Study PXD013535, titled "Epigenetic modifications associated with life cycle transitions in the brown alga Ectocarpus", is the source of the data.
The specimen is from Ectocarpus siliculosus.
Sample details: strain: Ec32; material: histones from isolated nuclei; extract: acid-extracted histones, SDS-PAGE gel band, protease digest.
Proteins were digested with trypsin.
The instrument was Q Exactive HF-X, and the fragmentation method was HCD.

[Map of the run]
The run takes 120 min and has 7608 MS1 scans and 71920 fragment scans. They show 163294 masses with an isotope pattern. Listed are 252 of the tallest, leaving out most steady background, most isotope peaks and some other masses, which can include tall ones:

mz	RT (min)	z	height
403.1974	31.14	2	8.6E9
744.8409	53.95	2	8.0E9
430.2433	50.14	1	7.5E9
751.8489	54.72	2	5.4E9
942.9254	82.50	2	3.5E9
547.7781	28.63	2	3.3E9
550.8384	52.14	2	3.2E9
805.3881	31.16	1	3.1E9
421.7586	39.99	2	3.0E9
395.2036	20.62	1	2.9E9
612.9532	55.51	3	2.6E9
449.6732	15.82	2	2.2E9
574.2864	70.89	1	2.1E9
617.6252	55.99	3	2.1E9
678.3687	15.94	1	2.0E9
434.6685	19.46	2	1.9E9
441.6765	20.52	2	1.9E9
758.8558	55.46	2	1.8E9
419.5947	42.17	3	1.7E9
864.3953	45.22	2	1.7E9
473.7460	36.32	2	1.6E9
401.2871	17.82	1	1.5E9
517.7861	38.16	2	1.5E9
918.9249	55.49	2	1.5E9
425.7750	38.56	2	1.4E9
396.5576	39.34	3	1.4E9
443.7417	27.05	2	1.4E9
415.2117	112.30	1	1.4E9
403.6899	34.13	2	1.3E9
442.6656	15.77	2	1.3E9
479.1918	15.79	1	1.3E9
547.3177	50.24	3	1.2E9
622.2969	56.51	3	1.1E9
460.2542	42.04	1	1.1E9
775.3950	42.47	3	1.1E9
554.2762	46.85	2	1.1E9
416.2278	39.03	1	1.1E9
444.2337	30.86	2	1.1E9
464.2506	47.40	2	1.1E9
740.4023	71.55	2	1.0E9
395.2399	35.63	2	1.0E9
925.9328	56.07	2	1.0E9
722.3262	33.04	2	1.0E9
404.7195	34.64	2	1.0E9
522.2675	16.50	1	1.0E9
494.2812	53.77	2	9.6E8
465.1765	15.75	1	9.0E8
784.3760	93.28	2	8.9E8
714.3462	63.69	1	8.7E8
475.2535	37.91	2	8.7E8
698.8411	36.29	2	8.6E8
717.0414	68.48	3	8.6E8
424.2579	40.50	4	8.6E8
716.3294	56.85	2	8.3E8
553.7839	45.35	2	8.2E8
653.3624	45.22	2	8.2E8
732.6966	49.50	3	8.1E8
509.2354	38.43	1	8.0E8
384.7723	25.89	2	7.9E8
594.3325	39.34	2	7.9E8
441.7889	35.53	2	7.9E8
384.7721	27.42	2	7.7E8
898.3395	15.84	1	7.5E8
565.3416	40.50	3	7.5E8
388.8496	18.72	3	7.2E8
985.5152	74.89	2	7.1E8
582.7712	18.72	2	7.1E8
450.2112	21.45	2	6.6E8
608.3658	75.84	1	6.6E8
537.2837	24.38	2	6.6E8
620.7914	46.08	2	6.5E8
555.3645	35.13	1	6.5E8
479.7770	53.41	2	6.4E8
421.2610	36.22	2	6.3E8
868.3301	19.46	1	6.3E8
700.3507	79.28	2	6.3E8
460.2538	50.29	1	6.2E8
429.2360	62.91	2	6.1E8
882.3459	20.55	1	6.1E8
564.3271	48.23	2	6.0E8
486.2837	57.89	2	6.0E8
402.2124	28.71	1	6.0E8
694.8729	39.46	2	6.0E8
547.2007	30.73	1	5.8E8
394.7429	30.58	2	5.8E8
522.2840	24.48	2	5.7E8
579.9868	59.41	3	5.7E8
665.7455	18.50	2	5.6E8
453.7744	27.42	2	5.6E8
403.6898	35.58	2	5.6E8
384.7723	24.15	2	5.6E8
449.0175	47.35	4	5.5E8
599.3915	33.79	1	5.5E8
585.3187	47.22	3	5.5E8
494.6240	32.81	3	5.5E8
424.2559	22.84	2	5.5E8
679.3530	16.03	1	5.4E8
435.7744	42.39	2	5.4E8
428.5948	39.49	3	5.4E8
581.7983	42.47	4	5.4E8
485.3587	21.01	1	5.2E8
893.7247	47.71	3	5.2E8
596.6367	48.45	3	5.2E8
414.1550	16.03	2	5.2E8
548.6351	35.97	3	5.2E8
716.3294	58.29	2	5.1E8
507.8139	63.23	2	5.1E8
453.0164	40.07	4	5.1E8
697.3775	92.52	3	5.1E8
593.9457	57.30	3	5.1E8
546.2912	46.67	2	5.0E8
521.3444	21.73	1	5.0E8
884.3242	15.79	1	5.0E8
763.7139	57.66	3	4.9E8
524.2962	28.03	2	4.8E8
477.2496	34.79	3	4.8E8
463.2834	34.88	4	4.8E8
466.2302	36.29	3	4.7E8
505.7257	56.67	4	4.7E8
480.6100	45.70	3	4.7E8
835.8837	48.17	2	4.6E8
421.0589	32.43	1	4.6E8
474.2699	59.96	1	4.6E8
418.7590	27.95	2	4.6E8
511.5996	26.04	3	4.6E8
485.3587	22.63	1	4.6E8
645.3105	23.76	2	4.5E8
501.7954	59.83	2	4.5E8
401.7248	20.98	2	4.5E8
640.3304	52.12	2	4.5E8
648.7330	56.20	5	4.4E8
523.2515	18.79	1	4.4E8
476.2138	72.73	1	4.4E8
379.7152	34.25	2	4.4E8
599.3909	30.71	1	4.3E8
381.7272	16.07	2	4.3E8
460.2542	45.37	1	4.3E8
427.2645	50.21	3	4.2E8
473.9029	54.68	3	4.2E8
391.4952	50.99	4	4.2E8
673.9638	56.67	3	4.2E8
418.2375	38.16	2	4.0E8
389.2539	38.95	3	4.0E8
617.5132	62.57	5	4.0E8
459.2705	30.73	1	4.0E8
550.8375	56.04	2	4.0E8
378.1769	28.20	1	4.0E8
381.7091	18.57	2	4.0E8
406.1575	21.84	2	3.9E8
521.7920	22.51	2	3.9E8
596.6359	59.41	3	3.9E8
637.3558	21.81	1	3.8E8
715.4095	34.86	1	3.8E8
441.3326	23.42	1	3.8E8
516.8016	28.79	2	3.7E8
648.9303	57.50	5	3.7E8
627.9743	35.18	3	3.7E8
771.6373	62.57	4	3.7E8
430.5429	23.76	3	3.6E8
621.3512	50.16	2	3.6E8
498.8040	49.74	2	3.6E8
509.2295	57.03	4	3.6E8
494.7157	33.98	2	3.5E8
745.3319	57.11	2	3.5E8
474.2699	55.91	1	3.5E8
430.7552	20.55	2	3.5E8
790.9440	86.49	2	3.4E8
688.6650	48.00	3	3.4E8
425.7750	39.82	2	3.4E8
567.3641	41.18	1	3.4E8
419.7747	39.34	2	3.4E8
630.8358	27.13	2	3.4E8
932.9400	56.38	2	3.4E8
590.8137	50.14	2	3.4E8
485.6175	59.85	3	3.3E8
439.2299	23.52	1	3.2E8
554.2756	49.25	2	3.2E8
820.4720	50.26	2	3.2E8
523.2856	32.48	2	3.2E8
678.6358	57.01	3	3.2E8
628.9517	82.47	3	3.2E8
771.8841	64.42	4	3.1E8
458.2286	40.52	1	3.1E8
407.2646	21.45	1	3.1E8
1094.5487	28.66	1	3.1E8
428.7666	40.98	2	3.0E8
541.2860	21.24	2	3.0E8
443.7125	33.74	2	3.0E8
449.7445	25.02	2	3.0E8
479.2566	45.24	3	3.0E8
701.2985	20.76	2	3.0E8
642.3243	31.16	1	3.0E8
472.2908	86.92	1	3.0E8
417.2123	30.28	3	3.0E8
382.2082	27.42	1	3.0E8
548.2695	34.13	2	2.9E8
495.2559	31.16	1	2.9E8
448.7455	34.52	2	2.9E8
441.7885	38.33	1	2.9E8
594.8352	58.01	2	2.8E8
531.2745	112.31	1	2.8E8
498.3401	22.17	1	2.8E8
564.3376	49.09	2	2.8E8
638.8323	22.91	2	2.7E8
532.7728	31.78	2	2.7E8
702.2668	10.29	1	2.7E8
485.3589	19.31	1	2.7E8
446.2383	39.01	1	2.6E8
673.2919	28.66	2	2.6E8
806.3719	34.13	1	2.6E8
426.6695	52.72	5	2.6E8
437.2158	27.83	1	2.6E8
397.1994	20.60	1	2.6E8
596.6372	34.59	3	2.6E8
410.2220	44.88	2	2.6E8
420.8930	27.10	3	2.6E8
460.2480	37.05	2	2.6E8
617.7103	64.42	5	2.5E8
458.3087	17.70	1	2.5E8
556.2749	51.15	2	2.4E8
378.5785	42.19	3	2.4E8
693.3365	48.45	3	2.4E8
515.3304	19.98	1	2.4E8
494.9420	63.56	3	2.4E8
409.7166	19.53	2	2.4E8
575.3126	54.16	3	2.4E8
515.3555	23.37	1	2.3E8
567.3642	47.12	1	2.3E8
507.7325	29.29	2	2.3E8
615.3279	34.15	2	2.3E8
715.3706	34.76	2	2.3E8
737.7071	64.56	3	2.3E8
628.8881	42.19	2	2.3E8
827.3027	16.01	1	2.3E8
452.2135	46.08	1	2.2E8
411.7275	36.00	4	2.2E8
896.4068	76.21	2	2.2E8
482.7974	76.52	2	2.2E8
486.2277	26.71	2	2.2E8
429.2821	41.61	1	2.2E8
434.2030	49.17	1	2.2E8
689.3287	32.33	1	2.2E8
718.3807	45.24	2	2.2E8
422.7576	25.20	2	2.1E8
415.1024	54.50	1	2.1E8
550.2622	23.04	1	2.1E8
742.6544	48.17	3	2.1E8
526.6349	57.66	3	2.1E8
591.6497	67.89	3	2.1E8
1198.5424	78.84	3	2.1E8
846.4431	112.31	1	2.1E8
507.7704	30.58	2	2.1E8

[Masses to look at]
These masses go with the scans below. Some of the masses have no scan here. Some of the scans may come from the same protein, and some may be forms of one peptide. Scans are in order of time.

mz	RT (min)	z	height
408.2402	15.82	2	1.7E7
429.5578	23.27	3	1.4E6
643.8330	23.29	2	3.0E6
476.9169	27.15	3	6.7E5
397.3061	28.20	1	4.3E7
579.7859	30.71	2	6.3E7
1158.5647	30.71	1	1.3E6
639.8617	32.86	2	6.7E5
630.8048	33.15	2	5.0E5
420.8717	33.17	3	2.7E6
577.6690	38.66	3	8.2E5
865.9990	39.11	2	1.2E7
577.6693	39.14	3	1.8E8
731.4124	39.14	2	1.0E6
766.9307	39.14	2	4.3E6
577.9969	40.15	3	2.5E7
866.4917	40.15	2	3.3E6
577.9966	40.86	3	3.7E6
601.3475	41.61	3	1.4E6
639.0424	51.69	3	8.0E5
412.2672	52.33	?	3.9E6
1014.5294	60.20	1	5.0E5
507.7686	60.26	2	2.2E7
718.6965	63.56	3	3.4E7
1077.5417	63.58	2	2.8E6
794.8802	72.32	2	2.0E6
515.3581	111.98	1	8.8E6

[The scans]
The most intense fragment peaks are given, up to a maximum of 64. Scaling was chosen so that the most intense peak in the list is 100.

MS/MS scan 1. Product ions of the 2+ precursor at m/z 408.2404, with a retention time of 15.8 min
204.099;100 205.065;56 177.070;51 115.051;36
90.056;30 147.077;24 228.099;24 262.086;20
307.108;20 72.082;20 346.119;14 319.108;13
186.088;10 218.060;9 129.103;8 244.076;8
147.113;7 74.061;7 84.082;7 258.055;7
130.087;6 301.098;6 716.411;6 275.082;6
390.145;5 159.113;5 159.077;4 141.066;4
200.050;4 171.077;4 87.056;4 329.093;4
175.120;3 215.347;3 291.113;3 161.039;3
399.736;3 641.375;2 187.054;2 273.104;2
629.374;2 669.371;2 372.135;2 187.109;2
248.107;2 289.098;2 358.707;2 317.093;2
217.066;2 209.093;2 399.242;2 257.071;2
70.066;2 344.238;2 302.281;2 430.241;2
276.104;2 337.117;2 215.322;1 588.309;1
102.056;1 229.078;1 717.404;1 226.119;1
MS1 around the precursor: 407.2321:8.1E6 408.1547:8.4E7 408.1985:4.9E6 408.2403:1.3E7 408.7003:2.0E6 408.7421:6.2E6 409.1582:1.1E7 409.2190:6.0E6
Possible peptides:
1. VSSRPAAK (prob. 0.90)
Ions assigned:
72.08,immonium V
129.10,y1-H2O+
147.11,y1+
84.08,immonium K-NH3
130.09,y1-NH3+
716.41,y7+
159.11,a2+
641.38,a7+
629.37,y6+
669.37,b7+
187.11,b2+
358.71,y7++
399.24,precursor-H2O++
70.07,immonium P
430.24,b4+

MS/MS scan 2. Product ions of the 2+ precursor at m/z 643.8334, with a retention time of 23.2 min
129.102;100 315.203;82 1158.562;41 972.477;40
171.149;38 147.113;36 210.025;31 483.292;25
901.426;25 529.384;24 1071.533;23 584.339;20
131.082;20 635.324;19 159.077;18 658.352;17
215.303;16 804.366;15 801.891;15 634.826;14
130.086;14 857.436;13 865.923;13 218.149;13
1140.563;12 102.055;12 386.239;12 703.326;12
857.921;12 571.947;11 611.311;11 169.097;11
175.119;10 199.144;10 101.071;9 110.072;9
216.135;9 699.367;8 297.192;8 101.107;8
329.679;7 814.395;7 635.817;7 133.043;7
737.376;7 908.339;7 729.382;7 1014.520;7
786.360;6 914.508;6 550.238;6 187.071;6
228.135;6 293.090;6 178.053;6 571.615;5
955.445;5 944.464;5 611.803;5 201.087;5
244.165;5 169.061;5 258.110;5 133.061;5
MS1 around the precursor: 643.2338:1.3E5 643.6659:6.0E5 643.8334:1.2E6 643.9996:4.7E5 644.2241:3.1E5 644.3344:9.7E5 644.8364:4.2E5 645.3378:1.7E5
Possible peptides:
1. KSGLSDDTPAPAK (prob. 0.99)
Ions assigned:
129.10,y1-H2O+
315.20,y3+
1158.56,y12+
147.11,y1+
483.29,y5+
901.43,b9+
1071.53,y11+
584.34,y6+
635.32,precursor-NH3++
804.37,b8+
634.83,precursor-H2O++
130.09,y1-NH3+
218.15,y2+
1140.56,b12+
386.24,b4+
703.33,b7+
169.10,internal PA
216.14,b2+
699.37,y7+
297.19,y3-H2O+
101.11,a1+
814.40,y8+
1014.52,y10+
786.36,b8-H2O+
955.45,b10-NH3+

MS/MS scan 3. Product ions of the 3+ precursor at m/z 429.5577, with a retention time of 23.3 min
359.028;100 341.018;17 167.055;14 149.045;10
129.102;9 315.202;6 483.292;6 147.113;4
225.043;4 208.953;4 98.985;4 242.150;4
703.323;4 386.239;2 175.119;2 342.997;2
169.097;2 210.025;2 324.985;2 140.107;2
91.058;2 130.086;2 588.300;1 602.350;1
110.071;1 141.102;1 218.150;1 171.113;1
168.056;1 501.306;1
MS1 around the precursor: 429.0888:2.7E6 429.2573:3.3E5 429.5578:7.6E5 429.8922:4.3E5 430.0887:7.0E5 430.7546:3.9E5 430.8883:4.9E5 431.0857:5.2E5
Same neutral mass as scan 2, in a different charge state and at about the same time. Recurring here: scan 2's b4+, b7+, y1+, y2+, y3+ and y5+.
Possible peptides:
1. KSGLSDDTPAPAK (prob. 0.90)
Ions assigned:
129.10,y1-H2O+
315.20,y3+
483.29,y5+
147.11,y1+
242.15,y5++
703.32,b7+
386.24,b4+
130.09,y1-NH3+
588.30,b6+
218.15,y2+

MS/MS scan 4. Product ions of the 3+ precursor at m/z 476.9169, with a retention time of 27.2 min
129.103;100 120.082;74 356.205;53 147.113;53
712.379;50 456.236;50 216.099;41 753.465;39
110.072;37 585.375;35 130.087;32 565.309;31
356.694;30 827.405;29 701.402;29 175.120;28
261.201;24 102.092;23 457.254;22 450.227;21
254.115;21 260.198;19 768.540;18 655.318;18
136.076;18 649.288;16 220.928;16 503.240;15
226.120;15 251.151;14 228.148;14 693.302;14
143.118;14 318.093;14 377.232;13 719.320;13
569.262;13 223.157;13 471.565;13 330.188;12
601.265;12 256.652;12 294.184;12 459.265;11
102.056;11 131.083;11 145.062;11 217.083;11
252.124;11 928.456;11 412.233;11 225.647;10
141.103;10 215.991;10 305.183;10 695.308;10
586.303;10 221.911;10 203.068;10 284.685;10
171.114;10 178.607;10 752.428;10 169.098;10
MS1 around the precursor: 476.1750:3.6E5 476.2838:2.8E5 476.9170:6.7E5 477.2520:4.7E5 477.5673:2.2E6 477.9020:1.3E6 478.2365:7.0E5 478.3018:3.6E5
Possible peptides:
1. SGLSDDTPAPAKAAK (prob. 0.85)
Ions assigned:
129.10,y1-H2O+
147.11,y1+
753.47,y8+
585.38,y6+
130.09,y1-NH3+
377.23,y8++
145.06,b2+
586.30,y12++
Probably mixed in: RAQM[+15.9949]TDFDRFK (3+), giving b2+ 228.15, y2+ 294.18, b3+ 356.21, b4+ 503.24, y4+ 565.31, y5+ 712.38, b6+ 719.32, y6+ 827.41, y7+ 928.46

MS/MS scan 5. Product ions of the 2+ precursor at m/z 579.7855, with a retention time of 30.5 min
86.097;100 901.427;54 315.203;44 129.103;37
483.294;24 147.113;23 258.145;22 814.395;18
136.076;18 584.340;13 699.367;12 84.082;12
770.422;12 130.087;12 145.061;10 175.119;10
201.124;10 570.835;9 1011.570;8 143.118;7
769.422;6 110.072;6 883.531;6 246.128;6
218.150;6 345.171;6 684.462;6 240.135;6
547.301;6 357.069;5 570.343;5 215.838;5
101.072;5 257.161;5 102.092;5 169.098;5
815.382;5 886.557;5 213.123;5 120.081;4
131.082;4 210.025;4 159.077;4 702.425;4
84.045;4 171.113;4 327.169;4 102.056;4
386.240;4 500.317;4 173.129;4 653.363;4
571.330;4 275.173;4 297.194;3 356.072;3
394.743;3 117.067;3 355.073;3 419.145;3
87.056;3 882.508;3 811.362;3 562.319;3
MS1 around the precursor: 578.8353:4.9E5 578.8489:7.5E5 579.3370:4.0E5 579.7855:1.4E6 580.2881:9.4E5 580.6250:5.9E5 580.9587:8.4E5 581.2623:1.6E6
Relative to scan 3, the neutral mass is about 128.09 Da lighter. Recurring here: that scan's y1+, y2+, y3+ and y5+. Shifted by that mass: scan 3's b4+ to 258.15 (b3+ here).
Possible peptides:
1. SGLSDDTPAPAK (prob. 0.99)
Ions assigned:
86.10,immonium L/I
901.43,y9+
315.20,y3+
129.10,y1-H2O+
483.29,y5+
147.11,y1+
258.15,b3+
814.40,y8+
584.34,y6+
699.37,y7+
84.08,immonium K-NH3
130.09,y1-NH3+
145.06,b2+
201.12,y2-NH3+
143.12,internal GL-CO
218.15,y2+
240.14,b3-H2O+
169.10,internal PA
171.11,internal GL
327.17,b4-H2O+
386.24,y4+
297.19,y3-H2O+
117.07,a2+

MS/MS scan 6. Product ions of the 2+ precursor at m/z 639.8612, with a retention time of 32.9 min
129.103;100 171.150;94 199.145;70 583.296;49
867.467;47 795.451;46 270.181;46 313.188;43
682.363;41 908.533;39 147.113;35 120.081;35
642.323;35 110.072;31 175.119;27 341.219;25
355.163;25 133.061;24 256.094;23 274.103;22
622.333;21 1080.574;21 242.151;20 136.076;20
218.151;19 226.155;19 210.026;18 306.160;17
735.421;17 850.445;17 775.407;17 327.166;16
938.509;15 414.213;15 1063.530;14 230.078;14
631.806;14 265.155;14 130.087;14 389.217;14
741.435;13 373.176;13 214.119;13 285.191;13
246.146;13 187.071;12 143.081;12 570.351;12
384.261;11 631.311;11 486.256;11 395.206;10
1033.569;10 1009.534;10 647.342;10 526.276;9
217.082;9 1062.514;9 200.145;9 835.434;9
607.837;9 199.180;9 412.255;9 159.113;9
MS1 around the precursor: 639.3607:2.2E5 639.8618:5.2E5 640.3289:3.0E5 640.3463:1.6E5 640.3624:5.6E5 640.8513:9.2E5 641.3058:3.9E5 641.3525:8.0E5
Possible peptides:
1. VVAAAPKPQGNIN (prob. 0.99)
Ions assigned:
171.15,a2+
199.15,b2+
867.47,y8+
270.18,b3+
313.19,internal VAAA
642.32,y6+
341.22,b4+
133.06,y1+
622.33,internal PKPQGN
1080.57,y11+
242.15,internal VAA
850.45,y8-NH3+
938.51,y9+
214.12,internal AAA
246.15,y2+
384.26,a5+
1033.57,b11+
1009.53,y10+
200.15,b2+ M+1
412.26,b5+

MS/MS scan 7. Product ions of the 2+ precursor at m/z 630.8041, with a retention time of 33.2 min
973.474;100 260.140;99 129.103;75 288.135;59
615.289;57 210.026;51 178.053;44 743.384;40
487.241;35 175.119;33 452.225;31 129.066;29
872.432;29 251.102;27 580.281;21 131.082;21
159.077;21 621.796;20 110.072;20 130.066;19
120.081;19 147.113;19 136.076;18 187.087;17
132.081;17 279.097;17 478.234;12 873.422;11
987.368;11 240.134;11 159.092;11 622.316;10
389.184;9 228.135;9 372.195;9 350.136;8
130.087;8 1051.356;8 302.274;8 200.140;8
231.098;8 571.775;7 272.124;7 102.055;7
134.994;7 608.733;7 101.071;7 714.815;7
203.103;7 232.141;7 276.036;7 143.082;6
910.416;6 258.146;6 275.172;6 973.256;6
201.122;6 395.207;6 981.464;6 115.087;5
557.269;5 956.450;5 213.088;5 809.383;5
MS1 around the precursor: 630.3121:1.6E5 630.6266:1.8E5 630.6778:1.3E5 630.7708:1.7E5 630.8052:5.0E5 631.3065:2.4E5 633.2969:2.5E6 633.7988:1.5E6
Possible peptides:
1. TWTEKYGYGR (prob. 0.99)
Ions assigned:
973.47,y8+
260.14,a2+
288.14,b2+
615.29,y5+
743.38,y6+
487.24,y8++
175.12,y1+
452.23,y4+
872.43,y7+
580.28,y9++
621.80,precursor-H2O++
136.08,immonium Y
478.23,y8-H2O++
240.13,internal EK-H2O
159.09,immonium W
389.18,b3+
372.20,y6++
231.10,internal TE
102.06,immonium E
203.10,internal TE-CO
232.14,y2+
258.15,internal EK
395.21,y3+
956.45,y8-NH3+
213.09,internal TE-H2O
809.38,b6+

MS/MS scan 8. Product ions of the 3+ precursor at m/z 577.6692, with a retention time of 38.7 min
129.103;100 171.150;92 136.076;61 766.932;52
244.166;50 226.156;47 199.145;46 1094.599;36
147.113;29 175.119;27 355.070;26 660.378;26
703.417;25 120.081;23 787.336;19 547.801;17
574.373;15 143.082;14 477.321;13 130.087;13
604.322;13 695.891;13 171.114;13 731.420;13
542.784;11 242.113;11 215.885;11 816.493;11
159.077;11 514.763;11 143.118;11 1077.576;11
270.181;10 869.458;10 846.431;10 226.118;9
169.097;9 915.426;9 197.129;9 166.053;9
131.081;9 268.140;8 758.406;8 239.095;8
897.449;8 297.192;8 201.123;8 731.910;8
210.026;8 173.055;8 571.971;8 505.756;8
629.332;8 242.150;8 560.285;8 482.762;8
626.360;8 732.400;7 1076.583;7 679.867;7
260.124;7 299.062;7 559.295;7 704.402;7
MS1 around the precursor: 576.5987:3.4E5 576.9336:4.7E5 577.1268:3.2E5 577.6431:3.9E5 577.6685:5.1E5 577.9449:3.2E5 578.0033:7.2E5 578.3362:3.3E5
Against scan 6, the neutral mass is about 452.28 Da heavier. The peaks in common include that scan's b2+ and b3+. Shifted by that mass: scan 6's y6+ to 1094.60 (y10+ here).
Possible peptides:
1. VVAAAPKPQGNINNLPK (prob. 0.90)
Ions assigned:
129.10,y1-H2O+
171.15,a2+
766.93,y15++
244.17,y2+
226.16,y2-H2O+
199.15,b2+
1094.60,y10+
147.11,y1+
660.38,y12++
547.80,y10++
130.09,y1-NH3+
695.89,y13++
731.42,y14++
1077.58,y10-NH3+
270.18,b3+
297.19,internal APK
242.15,internal VAA

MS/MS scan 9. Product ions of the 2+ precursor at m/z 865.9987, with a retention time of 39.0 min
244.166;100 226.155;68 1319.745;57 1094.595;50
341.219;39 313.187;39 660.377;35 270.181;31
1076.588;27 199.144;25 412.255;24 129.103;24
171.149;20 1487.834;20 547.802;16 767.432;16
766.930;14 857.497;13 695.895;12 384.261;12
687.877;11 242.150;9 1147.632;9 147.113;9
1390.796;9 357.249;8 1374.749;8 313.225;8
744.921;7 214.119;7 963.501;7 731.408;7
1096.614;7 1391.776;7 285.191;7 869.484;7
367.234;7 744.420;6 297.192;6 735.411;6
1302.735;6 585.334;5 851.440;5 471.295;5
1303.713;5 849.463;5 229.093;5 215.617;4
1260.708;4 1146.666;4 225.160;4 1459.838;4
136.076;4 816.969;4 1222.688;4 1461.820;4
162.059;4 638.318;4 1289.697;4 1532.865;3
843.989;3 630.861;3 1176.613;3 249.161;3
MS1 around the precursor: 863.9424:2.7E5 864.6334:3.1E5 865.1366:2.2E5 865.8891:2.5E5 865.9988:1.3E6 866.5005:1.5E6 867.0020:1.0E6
The same neutral mass as scan 8, in a different charge state and at about the same time. Shared peaks include that scan's y1+, y2+, y10+, y10++, y12++, y13++, y14++ and y15++.
Possible peptides:
1. VVAAAPKPQGNINNLPK (prob. 0.99)
Ions assigned:
244.17,y2+
226.16,y2-H2O+
1319.75,y12+
1094.60,y10+
341.22,b4+
313.19,internal VAAA
660.38,y12++
270.18,b3+
199.14,b2+
412.26,b5+
129.10,y1-H2O+
171.15,a2+
1487.83,b15+
547.80,y10++
767.43,y15++ M+1
766.93,y15++
695.90,y13++
384.26,a5+
687.88,b14++
242.15,internal VAA
147.11,y1+
357.25,y3+
1374.75,b14+
313.23,a4+
744.92,b15++ M+1
214.12,internal AAA
731.41,y14++
869.48,y8+
744.42,b15++
297.19,internal APK
735.41,b15-H2O++
585.33,y5+
471.30,y4+
229.09,internal NN
1260.71,b13+
1146.67,b12+
1459.84,a15+
1222.69,y11+
1461.82,y14+
1532.87,y15+
630.86,b13++

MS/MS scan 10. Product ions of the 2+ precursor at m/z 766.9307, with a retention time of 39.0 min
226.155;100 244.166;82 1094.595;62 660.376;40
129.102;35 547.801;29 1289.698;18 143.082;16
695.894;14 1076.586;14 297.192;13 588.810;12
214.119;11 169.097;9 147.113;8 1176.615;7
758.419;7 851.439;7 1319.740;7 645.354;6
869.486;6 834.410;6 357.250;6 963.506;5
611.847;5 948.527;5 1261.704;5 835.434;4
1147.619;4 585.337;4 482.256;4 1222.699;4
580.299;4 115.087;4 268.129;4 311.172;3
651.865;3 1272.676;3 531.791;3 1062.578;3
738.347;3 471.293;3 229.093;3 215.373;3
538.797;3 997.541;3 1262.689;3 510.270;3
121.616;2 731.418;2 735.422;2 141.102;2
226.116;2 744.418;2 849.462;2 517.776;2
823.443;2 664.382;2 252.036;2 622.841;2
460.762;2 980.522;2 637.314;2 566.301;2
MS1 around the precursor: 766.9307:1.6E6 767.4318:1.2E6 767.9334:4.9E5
Against scan 9, the neutral mass is about 198.14 Da lighter. The two peak together, so the shorter may have broken off the longer in the ion source. Shared peaks include scan 9's y8+, y10+, y10++, y11+, y12+, y12++, y13++ and y14++. Moved by the same mass, divided by the ion's charge: scan 9's b4+ to 143.08 (b2+ here), b5+ to 214.12 (b3+ here), b12+ to 948.53 (b10+ here), b13+ to 1062.58 (b11+ here), b13++ to 531.79 (b11++ here).
Possible peptides:
1. AAAPKPQGNINNLPK (prob. 0.99)
Ions assigned:
226.16,y2-H2O+
244.17,y2+
1094.60,y10+
660.38,y12++
129.10,y1-H2O+
547.80,y10++
1289.70,b13+
143.08,b2+
695.89,y13++
297.19,internal APK
588.81,b12++
214.12,b3+
169.10,internal AP
147.11,y1+
1176.62,b12+
758.42,precursor-NH3++
1319.74,y12+
645.35,b13++
869.49,y8+
357.25,y3+
611.85,y11++
948.53,b10+
1261.70,a13+
585.34,y5+
1222.70,y11+
580.30,b12-NH3++
115.09,a2+
311.17,b4+
651.87,y12-NH3++
1272.68,b13-NH3+
531.79,b11++
1062.58,b11+
471.29,y4+
229.09,internal NN
997.54,y9+
510.27,internal PQGNI
731.42,y14++
141.10,internal AP-CO
664.38,b7+
980.52,y9-NH3+

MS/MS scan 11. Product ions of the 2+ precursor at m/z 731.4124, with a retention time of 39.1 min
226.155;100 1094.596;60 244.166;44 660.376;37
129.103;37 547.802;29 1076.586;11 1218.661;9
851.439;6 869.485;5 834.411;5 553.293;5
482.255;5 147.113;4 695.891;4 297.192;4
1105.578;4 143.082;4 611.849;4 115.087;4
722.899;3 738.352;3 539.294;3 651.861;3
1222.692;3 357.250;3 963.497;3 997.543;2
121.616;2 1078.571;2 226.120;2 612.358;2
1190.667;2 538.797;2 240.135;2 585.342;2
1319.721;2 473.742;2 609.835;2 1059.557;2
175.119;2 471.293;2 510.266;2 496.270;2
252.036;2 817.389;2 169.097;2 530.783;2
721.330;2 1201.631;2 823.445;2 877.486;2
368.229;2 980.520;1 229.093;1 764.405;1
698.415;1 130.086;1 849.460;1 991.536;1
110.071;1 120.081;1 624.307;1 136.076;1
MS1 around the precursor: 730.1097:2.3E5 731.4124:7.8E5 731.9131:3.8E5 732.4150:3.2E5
Compared with scan 10, this peptide measures about 71.04 Da lighter. The two peak together, so the shorter may have broken off the longer in the ion source. The peaks in common include scan 10's y8+, y9+, y10+, y10++, y11+, y11++, y12++ and y13++. Shifted by that mass, divided by the ion's charge: that scan's b4+ to 240.14 (b3+ here), b10+ to 877.49 (b9+ here), b11+ to 991.54 (b10+ here), b11++ to 496.27 (b10++ here), b12+ to 1105.58 (b11+ here).
Possible peptides:
1. AAPKPQGNINNLPK (prob. 0.99)
Ions assigned:
226.16,y2-H2O+
1094.60,y10+
244.17,y2+
660.38,y12++
129.10,y1-H2O+
547.80,y10++
1218.66,b12+
869.49,y8+
553.29,b11++
147.11,y1+
695.89,y13++
297.19,internal APK
1105.58,b11+
143.08,b2+
611.85,y11++
115.09,a2+
722.90,precursor-NH3++
539.29,y10-NH3++
651.86,y12-NH3++
1222.69,y11+
357.25,y3+
997.54,y9+
226.12,internal PQ
1190.67,a12+
240.14,b3+
585.34,y5+
609.84,b12++
471.29,y4+
510.27,internal PQGNI
496.27,b10++
169.10,internal AP
1201.63,b12-NH3+
877.49,b9+
368.23,b4+
980.52,y9-NH3+
229.09,internal NN
764.41,b8+
698.42,y6+
130.09,y1-NH3+
991.54,b10+
624.31,internal PQGNIN

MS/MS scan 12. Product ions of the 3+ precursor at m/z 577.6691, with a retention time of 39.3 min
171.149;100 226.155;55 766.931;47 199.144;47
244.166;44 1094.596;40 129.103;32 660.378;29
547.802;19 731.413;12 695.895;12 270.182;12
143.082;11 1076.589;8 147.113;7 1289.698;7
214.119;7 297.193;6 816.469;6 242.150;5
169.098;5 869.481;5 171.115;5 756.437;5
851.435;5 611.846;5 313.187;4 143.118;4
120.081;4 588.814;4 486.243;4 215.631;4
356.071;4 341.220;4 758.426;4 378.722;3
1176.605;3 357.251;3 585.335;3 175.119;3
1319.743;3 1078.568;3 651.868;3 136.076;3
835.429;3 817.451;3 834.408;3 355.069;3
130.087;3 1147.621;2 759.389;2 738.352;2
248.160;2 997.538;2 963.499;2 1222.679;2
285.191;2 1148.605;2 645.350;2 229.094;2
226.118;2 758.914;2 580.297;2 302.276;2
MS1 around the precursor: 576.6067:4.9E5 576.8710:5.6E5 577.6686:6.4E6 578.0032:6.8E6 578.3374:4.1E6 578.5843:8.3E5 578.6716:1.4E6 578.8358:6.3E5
The same precursor as scan 8. The peaks in common include that scan's y1+, y2+, y10+, y10++, y12++, y13++, y14++ and y15++.
Possible peptides:
1. VVAAAPKPQGNINNLPK (prob. 0.99)
Ions assigned:
171.15,a2+
226.16,y2-H2O+
766.93,y15++
199.14,b2+
244.17,y2+
1094.60,y10+
129.10,y1-H2O+
660.38,y12++
547.80,y10++
731.41,y14++
695.90,y13++
270.18,b3+
143.08,internal AA
147.11,y1+
214.12,internal AAA
297.19,internal APK
816.47,y16++
242.15,internal VAA
169.10,internal AP
869.48,y8+
611.85,y11++
313.19,internal VAAA
341.22,b4+
357.25,y3+
585.34,y5+
1319.74,y12+
651.87,y12-NH3++
130.09,y1-NH3+
997.54,y9+
229.09,internal NN
226.12,internal PQ

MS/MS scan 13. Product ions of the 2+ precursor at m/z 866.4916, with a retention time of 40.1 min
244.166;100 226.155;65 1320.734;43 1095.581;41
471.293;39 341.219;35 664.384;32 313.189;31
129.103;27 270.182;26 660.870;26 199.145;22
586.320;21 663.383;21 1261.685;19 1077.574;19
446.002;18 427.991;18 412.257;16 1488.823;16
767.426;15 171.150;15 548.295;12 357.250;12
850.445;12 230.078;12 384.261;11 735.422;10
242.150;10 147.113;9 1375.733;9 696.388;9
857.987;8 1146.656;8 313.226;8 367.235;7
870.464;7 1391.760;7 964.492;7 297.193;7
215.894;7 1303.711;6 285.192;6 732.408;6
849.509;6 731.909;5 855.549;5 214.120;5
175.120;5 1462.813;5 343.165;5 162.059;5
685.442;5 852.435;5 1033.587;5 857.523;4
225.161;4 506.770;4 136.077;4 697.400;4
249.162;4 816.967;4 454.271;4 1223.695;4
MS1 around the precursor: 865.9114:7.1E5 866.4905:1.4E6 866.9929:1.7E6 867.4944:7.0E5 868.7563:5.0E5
Against scan 8, this peptide measures about 0.98 Da heavier. Recurring here: that scan's b2+, b3+, y1+ and y2+. Shifted by that mass, divided by the ion's charge: that scan's y10+ to 1095.58, y10++ to 548.30, y12++ to 660.87, y13++ to 696.39, y14++ to 731.91.
Possible peptides:
1. VVAAAPKPQGNIN[+0.9840]NLPK (prob. 0.99)
Ions assigned:
244.17,y2+
226.16,y2-H2O+
1320.73,y12+
1095.58,y10+
471.29,y4+
341.22,b4+
313.19,internal VAAA
129.10,y1-H2O+
270.18,b3+
660.87,y12++
199.15,b2+
586.32,y5+
1261.69,b13+
412.26,b5+
1488.82,b15+
767.43,y15++
171.15,a2+
548.30,y10++
357.25,y3+
230.08,internal N[+0.9840]N
384.26,a5+
242.15,internal VAA
147.11,y1+
1375.73,b14+
696.39,y13++
857.99,precursor-NH3++
1146.66,b12+
313.23,a4+
870.46,y8+
1391.76,y13+
297.19,internal APK
1303.71,y12-NH3+
732.41,y14++ M+1
731.91,y14++
214.12,internal AAA
1462.81,y14+
343.17,internal NIN[+0.9840]
1033.59,b11+
816.97,y16++
454.27,y4-NH3+

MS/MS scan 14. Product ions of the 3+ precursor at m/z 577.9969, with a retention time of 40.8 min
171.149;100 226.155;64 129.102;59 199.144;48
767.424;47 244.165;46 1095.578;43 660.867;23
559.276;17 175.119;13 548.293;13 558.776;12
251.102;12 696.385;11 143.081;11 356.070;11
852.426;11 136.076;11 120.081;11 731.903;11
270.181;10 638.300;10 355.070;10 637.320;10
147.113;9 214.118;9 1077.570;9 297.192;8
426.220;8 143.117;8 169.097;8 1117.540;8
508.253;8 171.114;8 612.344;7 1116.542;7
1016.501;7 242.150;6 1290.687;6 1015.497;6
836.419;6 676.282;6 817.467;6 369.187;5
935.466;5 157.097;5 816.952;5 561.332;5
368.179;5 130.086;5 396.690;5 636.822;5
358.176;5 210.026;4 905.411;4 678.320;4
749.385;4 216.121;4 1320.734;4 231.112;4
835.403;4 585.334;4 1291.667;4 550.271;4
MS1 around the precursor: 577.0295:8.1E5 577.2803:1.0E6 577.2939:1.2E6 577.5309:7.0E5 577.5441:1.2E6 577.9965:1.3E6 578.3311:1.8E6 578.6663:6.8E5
Possible peptides:
1. VVAAAPKPQGN[+0.9840]INNLPK (prob. 0.45)
2. VVAAAPKPQ[+0.9840]GNINNLPK (prob. 0.45)
Ions assigned under the best match:
171.15,a2+
226.16,y2-H2O+
129.10,y1-H2O+
199.14,b2+
767.42,y15++
244.17,y2+
1095.58,y10+
660.87,y12++
548.29,y10++
696.39,y13++
143.08,internal AA
731.90,y14++
270.18,b3+
147.11,y1+
214.12,internal AAA
297.19,internal APK
143.12,internal VA-CO
169.10,internal AP
171.11,internal VA
612.34,y11++
242.15,internal VAA
816.95,y16++
130.09,y1-NH3+
1320.73,y12+
585.33,y5+

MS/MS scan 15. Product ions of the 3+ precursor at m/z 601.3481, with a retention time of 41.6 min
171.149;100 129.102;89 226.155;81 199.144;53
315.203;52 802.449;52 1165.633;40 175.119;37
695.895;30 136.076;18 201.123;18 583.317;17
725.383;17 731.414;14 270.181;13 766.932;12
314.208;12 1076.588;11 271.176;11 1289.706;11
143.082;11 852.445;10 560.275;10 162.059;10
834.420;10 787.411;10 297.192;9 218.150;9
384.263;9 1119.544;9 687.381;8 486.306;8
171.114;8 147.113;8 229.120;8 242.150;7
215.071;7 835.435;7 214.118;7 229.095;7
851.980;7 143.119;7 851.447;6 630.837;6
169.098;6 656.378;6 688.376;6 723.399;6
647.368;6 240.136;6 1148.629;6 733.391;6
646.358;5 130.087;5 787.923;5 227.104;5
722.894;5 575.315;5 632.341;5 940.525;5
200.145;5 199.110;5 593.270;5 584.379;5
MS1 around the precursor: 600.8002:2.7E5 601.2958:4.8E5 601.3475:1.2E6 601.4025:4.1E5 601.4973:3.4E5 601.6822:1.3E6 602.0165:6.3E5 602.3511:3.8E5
Relative to scan 8, the neutral mass is about 71.04 Da heavier. Recurring here: that scan's b2+ and b3+. Moved by the same mass, divided by the ion's charge: that scan's y1+ to 218.15 (y2+ here), y2+ to 315.20 (y3+ here), y10+ to 1165.63 (y11+ here), y10++ to 583.32 (y11++ here), y12++ to 695.90 (y13++ here).
Possible peptides:
1. VVAAAPKPQGNINNLPKA (prob. 0.99)
Ions assigned:
171.15,a2+
226.16,internal PK
199.14,b2+
315.20,y3+
802.45,y16++
1165.63,y11+
695.90,y13++
201.12,y2-NH3+
583.32,y11++
731.41,y14++
270.18,b3+
766.93,y15++
143.08,internal AA
297.19,y3-H2O+
218.15,y2+
687.38,y13-NH3++
171.11,internal VA
242.15,internal VAA
214.12,internal AAA
229.10,internal NN
851.98,y17++
143.12,internal VA-CO
169.10,internal AP
656.38,y6+
723.40,y14-NH3++ M+1
647.37,y12++
240.14,internal AAP
722.89,y14-NH3++
940.53,y9+

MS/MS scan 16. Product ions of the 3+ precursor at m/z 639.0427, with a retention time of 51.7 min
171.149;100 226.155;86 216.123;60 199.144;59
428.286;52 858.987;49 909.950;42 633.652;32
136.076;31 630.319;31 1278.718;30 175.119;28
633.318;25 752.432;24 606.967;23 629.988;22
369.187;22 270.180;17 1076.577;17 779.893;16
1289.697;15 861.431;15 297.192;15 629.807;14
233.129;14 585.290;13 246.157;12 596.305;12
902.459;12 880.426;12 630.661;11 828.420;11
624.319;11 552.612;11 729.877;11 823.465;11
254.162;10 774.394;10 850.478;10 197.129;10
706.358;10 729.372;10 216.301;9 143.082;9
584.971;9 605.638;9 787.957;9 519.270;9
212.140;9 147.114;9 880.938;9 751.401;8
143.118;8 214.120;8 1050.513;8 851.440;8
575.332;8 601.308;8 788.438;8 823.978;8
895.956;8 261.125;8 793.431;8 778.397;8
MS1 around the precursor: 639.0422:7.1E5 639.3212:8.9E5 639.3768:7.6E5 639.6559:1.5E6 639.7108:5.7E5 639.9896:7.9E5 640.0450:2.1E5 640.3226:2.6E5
Against scan 15, this peptide measures about 113.08 Da heavier. Shared peaks include that scan's b2+ and b3+. Shifted by that mass, divided by the ion's charge: scan 15's y3+ to 428.29 (y4+ here), y11+ to 1278.72 (y12+ here), y13++ to 752.43 (y14++ here), y14++ to 787.96 (y15++ here), y15++ to 823.47 (y16++ here).
Possible peptides:
1. VVAAAPKPQGNINNLPKAL (prob. 0.90)
Ions assigned:
171.15,a2+
199.14,b2+
428.29,y4+
858.99,y17++
1278.72,y12+
752.43,y14++
270.18,b3+
297.19,internal APK
823.47,y16++
850.48,y17-NH3++
787.96,y15++
214.12,internal AAA

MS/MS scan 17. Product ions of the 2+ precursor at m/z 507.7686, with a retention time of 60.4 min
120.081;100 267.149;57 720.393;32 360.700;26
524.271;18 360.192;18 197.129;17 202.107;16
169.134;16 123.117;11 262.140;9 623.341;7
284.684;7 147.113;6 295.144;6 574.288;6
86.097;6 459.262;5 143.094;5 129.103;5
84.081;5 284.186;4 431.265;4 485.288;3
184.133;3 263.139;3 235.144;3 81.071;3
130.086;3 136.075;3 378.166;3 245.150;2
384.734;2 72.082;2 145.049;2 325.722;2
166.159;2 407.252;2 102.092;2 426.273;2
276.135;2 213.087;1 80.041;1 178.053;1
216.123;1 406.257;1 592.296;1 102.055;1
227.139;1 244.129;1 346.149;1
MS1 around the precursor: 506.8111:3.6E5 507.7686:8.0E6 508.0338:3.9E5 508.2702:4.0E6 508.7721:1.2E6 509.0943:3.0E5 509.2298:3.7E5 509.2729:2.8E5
Possible peptides:
1. FFPVYVDK (prob. 0.99)
Ions assigned:
120.08,immonium F
267.15,a2+
720.39,y6+
360.70,y6++
524.27,y4+
360.19,internal PVY
197.13,internal PV
169.13,internal PV-CO
262.14,y2+
623.34,y5+
147.11,y1+
295.14,b2+
574.29,internal PVYVD
459.26,internal PVYV
129.10,y1-H2O+
84.08,immonium K-NH3
263.14,internal VY
235.14,internal VY-CO
130.09,y1-NH3+
136.08,immonium Y
378.17,internal YVD
72.08,immonium V
244.13,y2-H2O+

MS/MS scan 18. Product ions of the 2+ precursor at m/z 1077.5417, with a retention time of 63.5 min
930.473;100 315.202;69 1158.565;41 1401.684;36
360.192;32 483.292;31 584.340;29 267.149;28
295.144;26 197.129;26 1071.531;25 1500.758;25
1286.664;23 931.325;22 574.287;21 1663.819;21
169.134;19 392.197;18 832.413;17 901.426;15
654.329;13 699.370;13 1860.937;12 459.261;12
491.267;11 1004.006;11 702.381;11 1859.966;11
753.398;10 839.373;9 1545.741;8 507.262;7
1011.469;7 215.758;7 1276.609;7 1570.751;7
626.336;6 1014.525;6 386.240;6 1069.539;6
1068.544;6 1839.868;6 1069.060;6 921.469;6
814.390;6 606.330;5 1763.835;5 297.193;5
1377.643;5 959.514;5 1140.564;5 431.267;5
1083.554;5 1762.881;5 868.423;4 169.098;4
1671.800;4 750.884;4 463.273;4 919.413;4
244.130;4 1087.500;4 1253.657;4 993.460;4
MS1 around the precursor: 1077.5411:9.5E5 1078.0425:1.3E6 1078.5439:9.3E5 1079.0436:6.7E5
Compared with scan 2, the neutral mass is about 867.42 Da heavier. The peaks in common include scan 2's y3+, y5+, y6+, y7+, y8+, y11+ and y12+. Moved by the same mass: that scan's b2+ to 1083.55 (b9+ here), b4+ to 1253.66 (b11+ here), b7+ to 1570.75 (b14+ here), b8+ to 1671.80 (b15+ here).
Possible peptides:
1. FFPVYVDKSGLSDDTPAPAK (prob. 0.99)
Ions assigned:
930.47,y18++
315.20,y3+
1158.57,y12+
1401.68,y14+
360.19,internal PVY
483.29,y5+
584.34,y6+
267.15,a2+
295.14,b2+
197.13,internal PV
1071.53,y11+
1500.76,y15+
1286.66,y13+
574.29,internal PVYVD
1663.82,y16+
169.13,internal PV-CO
392.20,b3+
832.41,y16++
901.43,y9+
654.33,b5+
699.37,y7+
459.26,internal PVYV
491.27,b4+
1004.01,y19++
702.38,internal PVYVDK
753.40,b6+
507.26,internal FPVY
1570.75,b14+
626.34,a5+
386.24,y4+
1068.54,precursor-H2O++
1839.87,b17+
921.47,y18-H2O++
814.39,y8+
297.19,y3-H2O+
1140.56,b10+
1083.55,b9+
1762.88,y17+
868.42,b7+
169.10,internal PA
1671.80,b15+
750.88,y15++
463.27,a4+
244.13,internal DK
1253.66,b11+

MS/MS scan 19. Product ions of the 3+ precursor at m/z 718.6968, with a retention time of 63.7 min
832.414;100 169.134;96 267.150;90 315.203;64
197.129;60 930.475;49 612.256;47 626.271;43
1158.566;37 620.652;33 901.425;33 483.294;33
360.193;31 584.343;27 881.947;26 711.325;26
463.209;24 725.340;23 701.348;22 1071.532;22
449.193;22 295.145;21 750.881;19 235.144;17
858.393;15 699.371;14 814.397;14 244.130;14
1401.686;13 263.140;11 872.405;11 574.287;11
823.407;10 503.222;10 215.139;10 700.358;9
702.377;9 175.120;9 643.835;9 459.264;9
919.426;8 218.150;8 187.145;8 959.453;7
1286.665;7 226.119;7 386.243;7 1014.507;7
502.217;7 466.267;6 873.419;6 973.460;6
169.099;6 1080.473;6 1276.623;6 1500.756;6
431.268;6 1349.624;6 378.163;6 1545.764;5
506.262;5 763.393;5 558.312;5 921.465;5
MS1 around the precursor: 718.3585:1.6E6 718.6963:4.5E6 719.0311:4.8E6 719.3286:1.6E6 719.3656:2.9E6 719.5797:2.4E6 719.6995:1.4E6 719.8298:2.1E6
Same neutral mass as scan 18, in a different charge state and at about the same time. Shared peaks include that scan's y11+, y12+, y13+, y14+, y15+, y15++, y16++ and y18++.
Possible peptides:
1. FFPVYVDKSGLSDDTPAPAK (prob. 0.99)
Ions assigned:
832.41,y16++
169.13,internal PV-CO
267.15,a2+
315.20,y3+
197.13,internal PV
930.48,y18++
1158.57,y12+
620.65,y18+++
901.43,y9+
483.29,y5+
360.19,internal PVY
584.34,y6+
881.95,y17++
701.35,y14++
1071.53,y11+
295.15,b2+
750.88,y15++
235.14,internal VY-CO
699.37,y7+
814.40,y8+
244.13,internal DK
1401.69,y14+
263.14,internal VY
574.29,internal PVYVD
823.41,y16-H2O++
643.84,y13++
459.26,internal PVYV
218.15,y2+
1286.67,y13+
386.24,y4+
1014.51,y10+
466.27,y5-NH3+
169.10,internal PA
1500.76,y15+
506.26,internal YVDK
921.47,y18-H2O++

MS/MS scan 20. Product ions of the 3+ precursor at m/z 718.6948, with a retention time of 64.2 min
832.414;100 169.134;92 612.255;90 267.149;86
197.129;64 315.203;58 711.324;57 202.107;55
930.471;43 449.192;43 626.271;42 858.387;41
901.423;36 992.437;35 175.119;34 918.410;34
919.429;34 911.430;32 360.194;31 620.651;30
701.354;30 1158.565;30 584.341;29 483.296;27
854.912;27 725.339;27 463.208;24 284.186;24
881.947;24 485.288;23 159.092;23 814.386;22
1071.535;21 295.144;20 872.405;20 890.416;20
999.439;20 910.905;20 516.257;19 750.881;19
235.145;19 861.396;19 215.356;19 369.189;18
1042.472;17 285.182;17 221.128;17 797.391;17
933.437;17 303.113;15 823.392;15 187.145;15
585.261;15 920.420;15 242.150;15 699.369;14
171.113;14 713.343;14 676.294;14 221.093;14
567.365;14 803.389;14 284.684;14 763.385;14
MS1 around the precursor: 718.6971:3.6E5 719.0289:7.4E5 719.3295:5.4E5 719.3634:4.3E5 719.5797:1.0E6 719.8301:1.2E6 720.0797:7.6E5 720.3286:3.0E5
The same precursor as scan 19 and at about the same time. Shared peaks include that scan's y11+, y12+, y14++, y15++, y16++, y17++, y18++ and y18+++.
Possible peptides:
1. FFPVYVDKSGLSDDTPAPAK (prob. 0.99)
Ions assigned:
832.41,y16++
267.15,a2+
315.20,y3+
930.47,y18++
901.42,y9+
360.19,internal PVY
620.65,y18+++
701.35,y14++
1158.57,y12+
584.34,y6+
483.30,y5+
881.95,y17++
1071.54,y11+
295.14,b2+
750.88,y15++
242.15,y5++
699.37,y7+

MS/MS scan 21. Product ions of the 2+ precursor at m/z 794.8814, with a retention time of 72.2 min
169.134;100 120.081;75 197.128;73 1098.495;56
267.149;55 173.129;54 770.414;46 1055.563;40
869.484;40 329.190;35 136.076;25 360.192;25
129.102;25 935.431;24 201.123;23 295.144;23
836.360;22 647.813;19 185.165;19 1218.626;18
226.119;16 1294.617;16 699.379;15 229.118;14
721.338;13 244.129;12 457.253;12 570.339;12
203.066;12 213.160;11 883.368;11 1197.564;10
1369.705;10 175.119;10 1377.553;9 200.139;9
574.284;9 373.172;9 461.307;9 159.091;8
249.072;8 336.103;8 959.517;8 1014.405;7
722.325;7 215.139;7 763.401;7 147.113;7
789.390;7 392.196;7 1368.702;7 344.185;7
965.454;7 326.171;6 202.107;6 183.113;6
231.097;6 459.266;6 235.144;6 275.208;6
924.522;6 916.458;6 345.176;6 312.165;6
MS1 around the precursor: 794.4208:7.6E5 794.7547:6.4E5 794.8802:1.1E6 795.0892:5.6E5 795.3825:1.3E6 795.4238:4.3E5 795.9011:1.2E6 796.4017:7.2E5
Compared with scan 20, the neutral mass is about 565.31 Da lighter. The peaks in common include scan 20's b2+. Moved by the same mass, divided by the ion's charge: scan 20's y9+ to 336.10 (y3+ here), y18++ to 647.81 (y12++ here).
Possible peptides:
1. FFPVYVDKSGLSDD (prob. 0.99)
Ions assigned:
120.08,immonium F
1098.50,y10+
267.15,a2+
136.08,immonium Y
360.19,internal PVY
935.43,y9+
295.14,b2+
836.36,y8+
647.81,y12++
1294.62,y12+
721.34,y7+
1197.56,y11+
574.28,internal PVYVD
373.17,internal GLSD
249.07,y2+
336.10,y3+
392.20,b3+
345.18,internal SGLS

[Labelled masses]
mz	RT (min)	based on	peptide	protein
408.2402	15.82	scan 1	VSSRPAAK	RxLR effector protein (D8LIG5)
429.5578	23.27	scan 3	KSGLSDDTPAPAK	RxLR effector protein (D8LIG5)
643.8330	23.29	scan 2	KSGLSDDTPAPAK	RxLR effector protein (D8LIG5)
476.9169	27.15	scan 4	SGLSDDTPAPAKAAK	RxLR effector protein (D8LIG5)
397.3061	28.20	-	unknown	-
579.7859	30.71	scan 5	SGLSDDTPAPAK	RxLR effector protein (D8LIG5)
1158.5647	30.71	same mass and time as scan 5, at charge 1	SGLSDDTPAPAK	RxLR effector protein (D8LIG5)
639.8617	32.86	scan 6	VVAAAPKPQGNIN	RxLR effector protein (D8LIG5)
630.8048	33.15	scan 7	TWTEKYGYGR	RxLR effector protein (D8LIG5)
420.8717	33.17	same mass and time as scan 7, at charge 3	TWTEKYGYGR	RxLR effector protein (D8LIG5)
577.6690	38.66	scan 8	VVAAAPKPQGNINNLPK	RxLR effector protein (D8LIG5)
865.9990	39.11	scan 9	VVAAAPKPQGNINNLPK	RxLR effector protein (D8LIG5)
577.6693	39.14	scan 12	VVAAAPKPQGNINNLPK	RxLR effector protein (D8LIG5)
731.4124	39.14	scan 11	AAPKPQGNINNLPK	RxLR effector protein (D8LIG5)
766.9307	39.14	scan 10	AAAPKPQGNINNLPK	RxLR effector protein (D8LIG5)
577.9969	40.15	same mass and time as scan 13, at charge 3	VVAAAPKPQGNIN[+0.9840]NLPK	RxLR effector protein (D8LIG5)
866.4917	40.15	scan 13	VVAAAPKPQGNIN[+0.9840]NLPK	RxLR effector protein (D8LIG5)
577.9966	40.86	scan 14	VVAAAPKPQGN[+0.9840]INNLPK (site uncertain)	RxLR effector protein (D8LIG5)
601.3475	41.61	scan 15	VVAAAPKPQGNINNLPKA	RxLR effector protein (D8LIG5)
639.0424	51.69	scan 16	VVAAAPKPQGNINNLPKAL	RxLR effector protein (D8LIG5)
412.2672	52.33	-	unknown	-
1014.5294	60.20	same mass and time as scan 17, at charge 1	FFPVYVDK	RxLR effector protein (D8LIG5)
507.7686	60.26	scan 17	FFPVYVDK	RxLR effector protein (D8LIG5)
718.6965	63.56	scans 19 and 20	FFPVYVDKSGLSDDTPAPAK	RxLR effector protein (D8LIG5)
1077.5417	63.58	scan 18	FFPVYVDKSGLSDDTPAPAK	RxLR effector protein (D8LIG5)
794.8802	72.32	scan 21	FFPVYVDKSGLSDD	RxLR effector protein (D8LIG5)
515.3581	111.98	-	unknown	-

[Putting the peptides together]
- Scans 1, 2, 3, 4, 5, 6, 7, 8, 9, 10, 11, 12, 13, 14, 15, 16, 17, 18, 19, 20 and 21: 14 peptides of RxLR effector protein (Esi_0022_0100, D8LIG5). These scans cover residues 125-157, 182-189 and 214-232 of its 232 residues.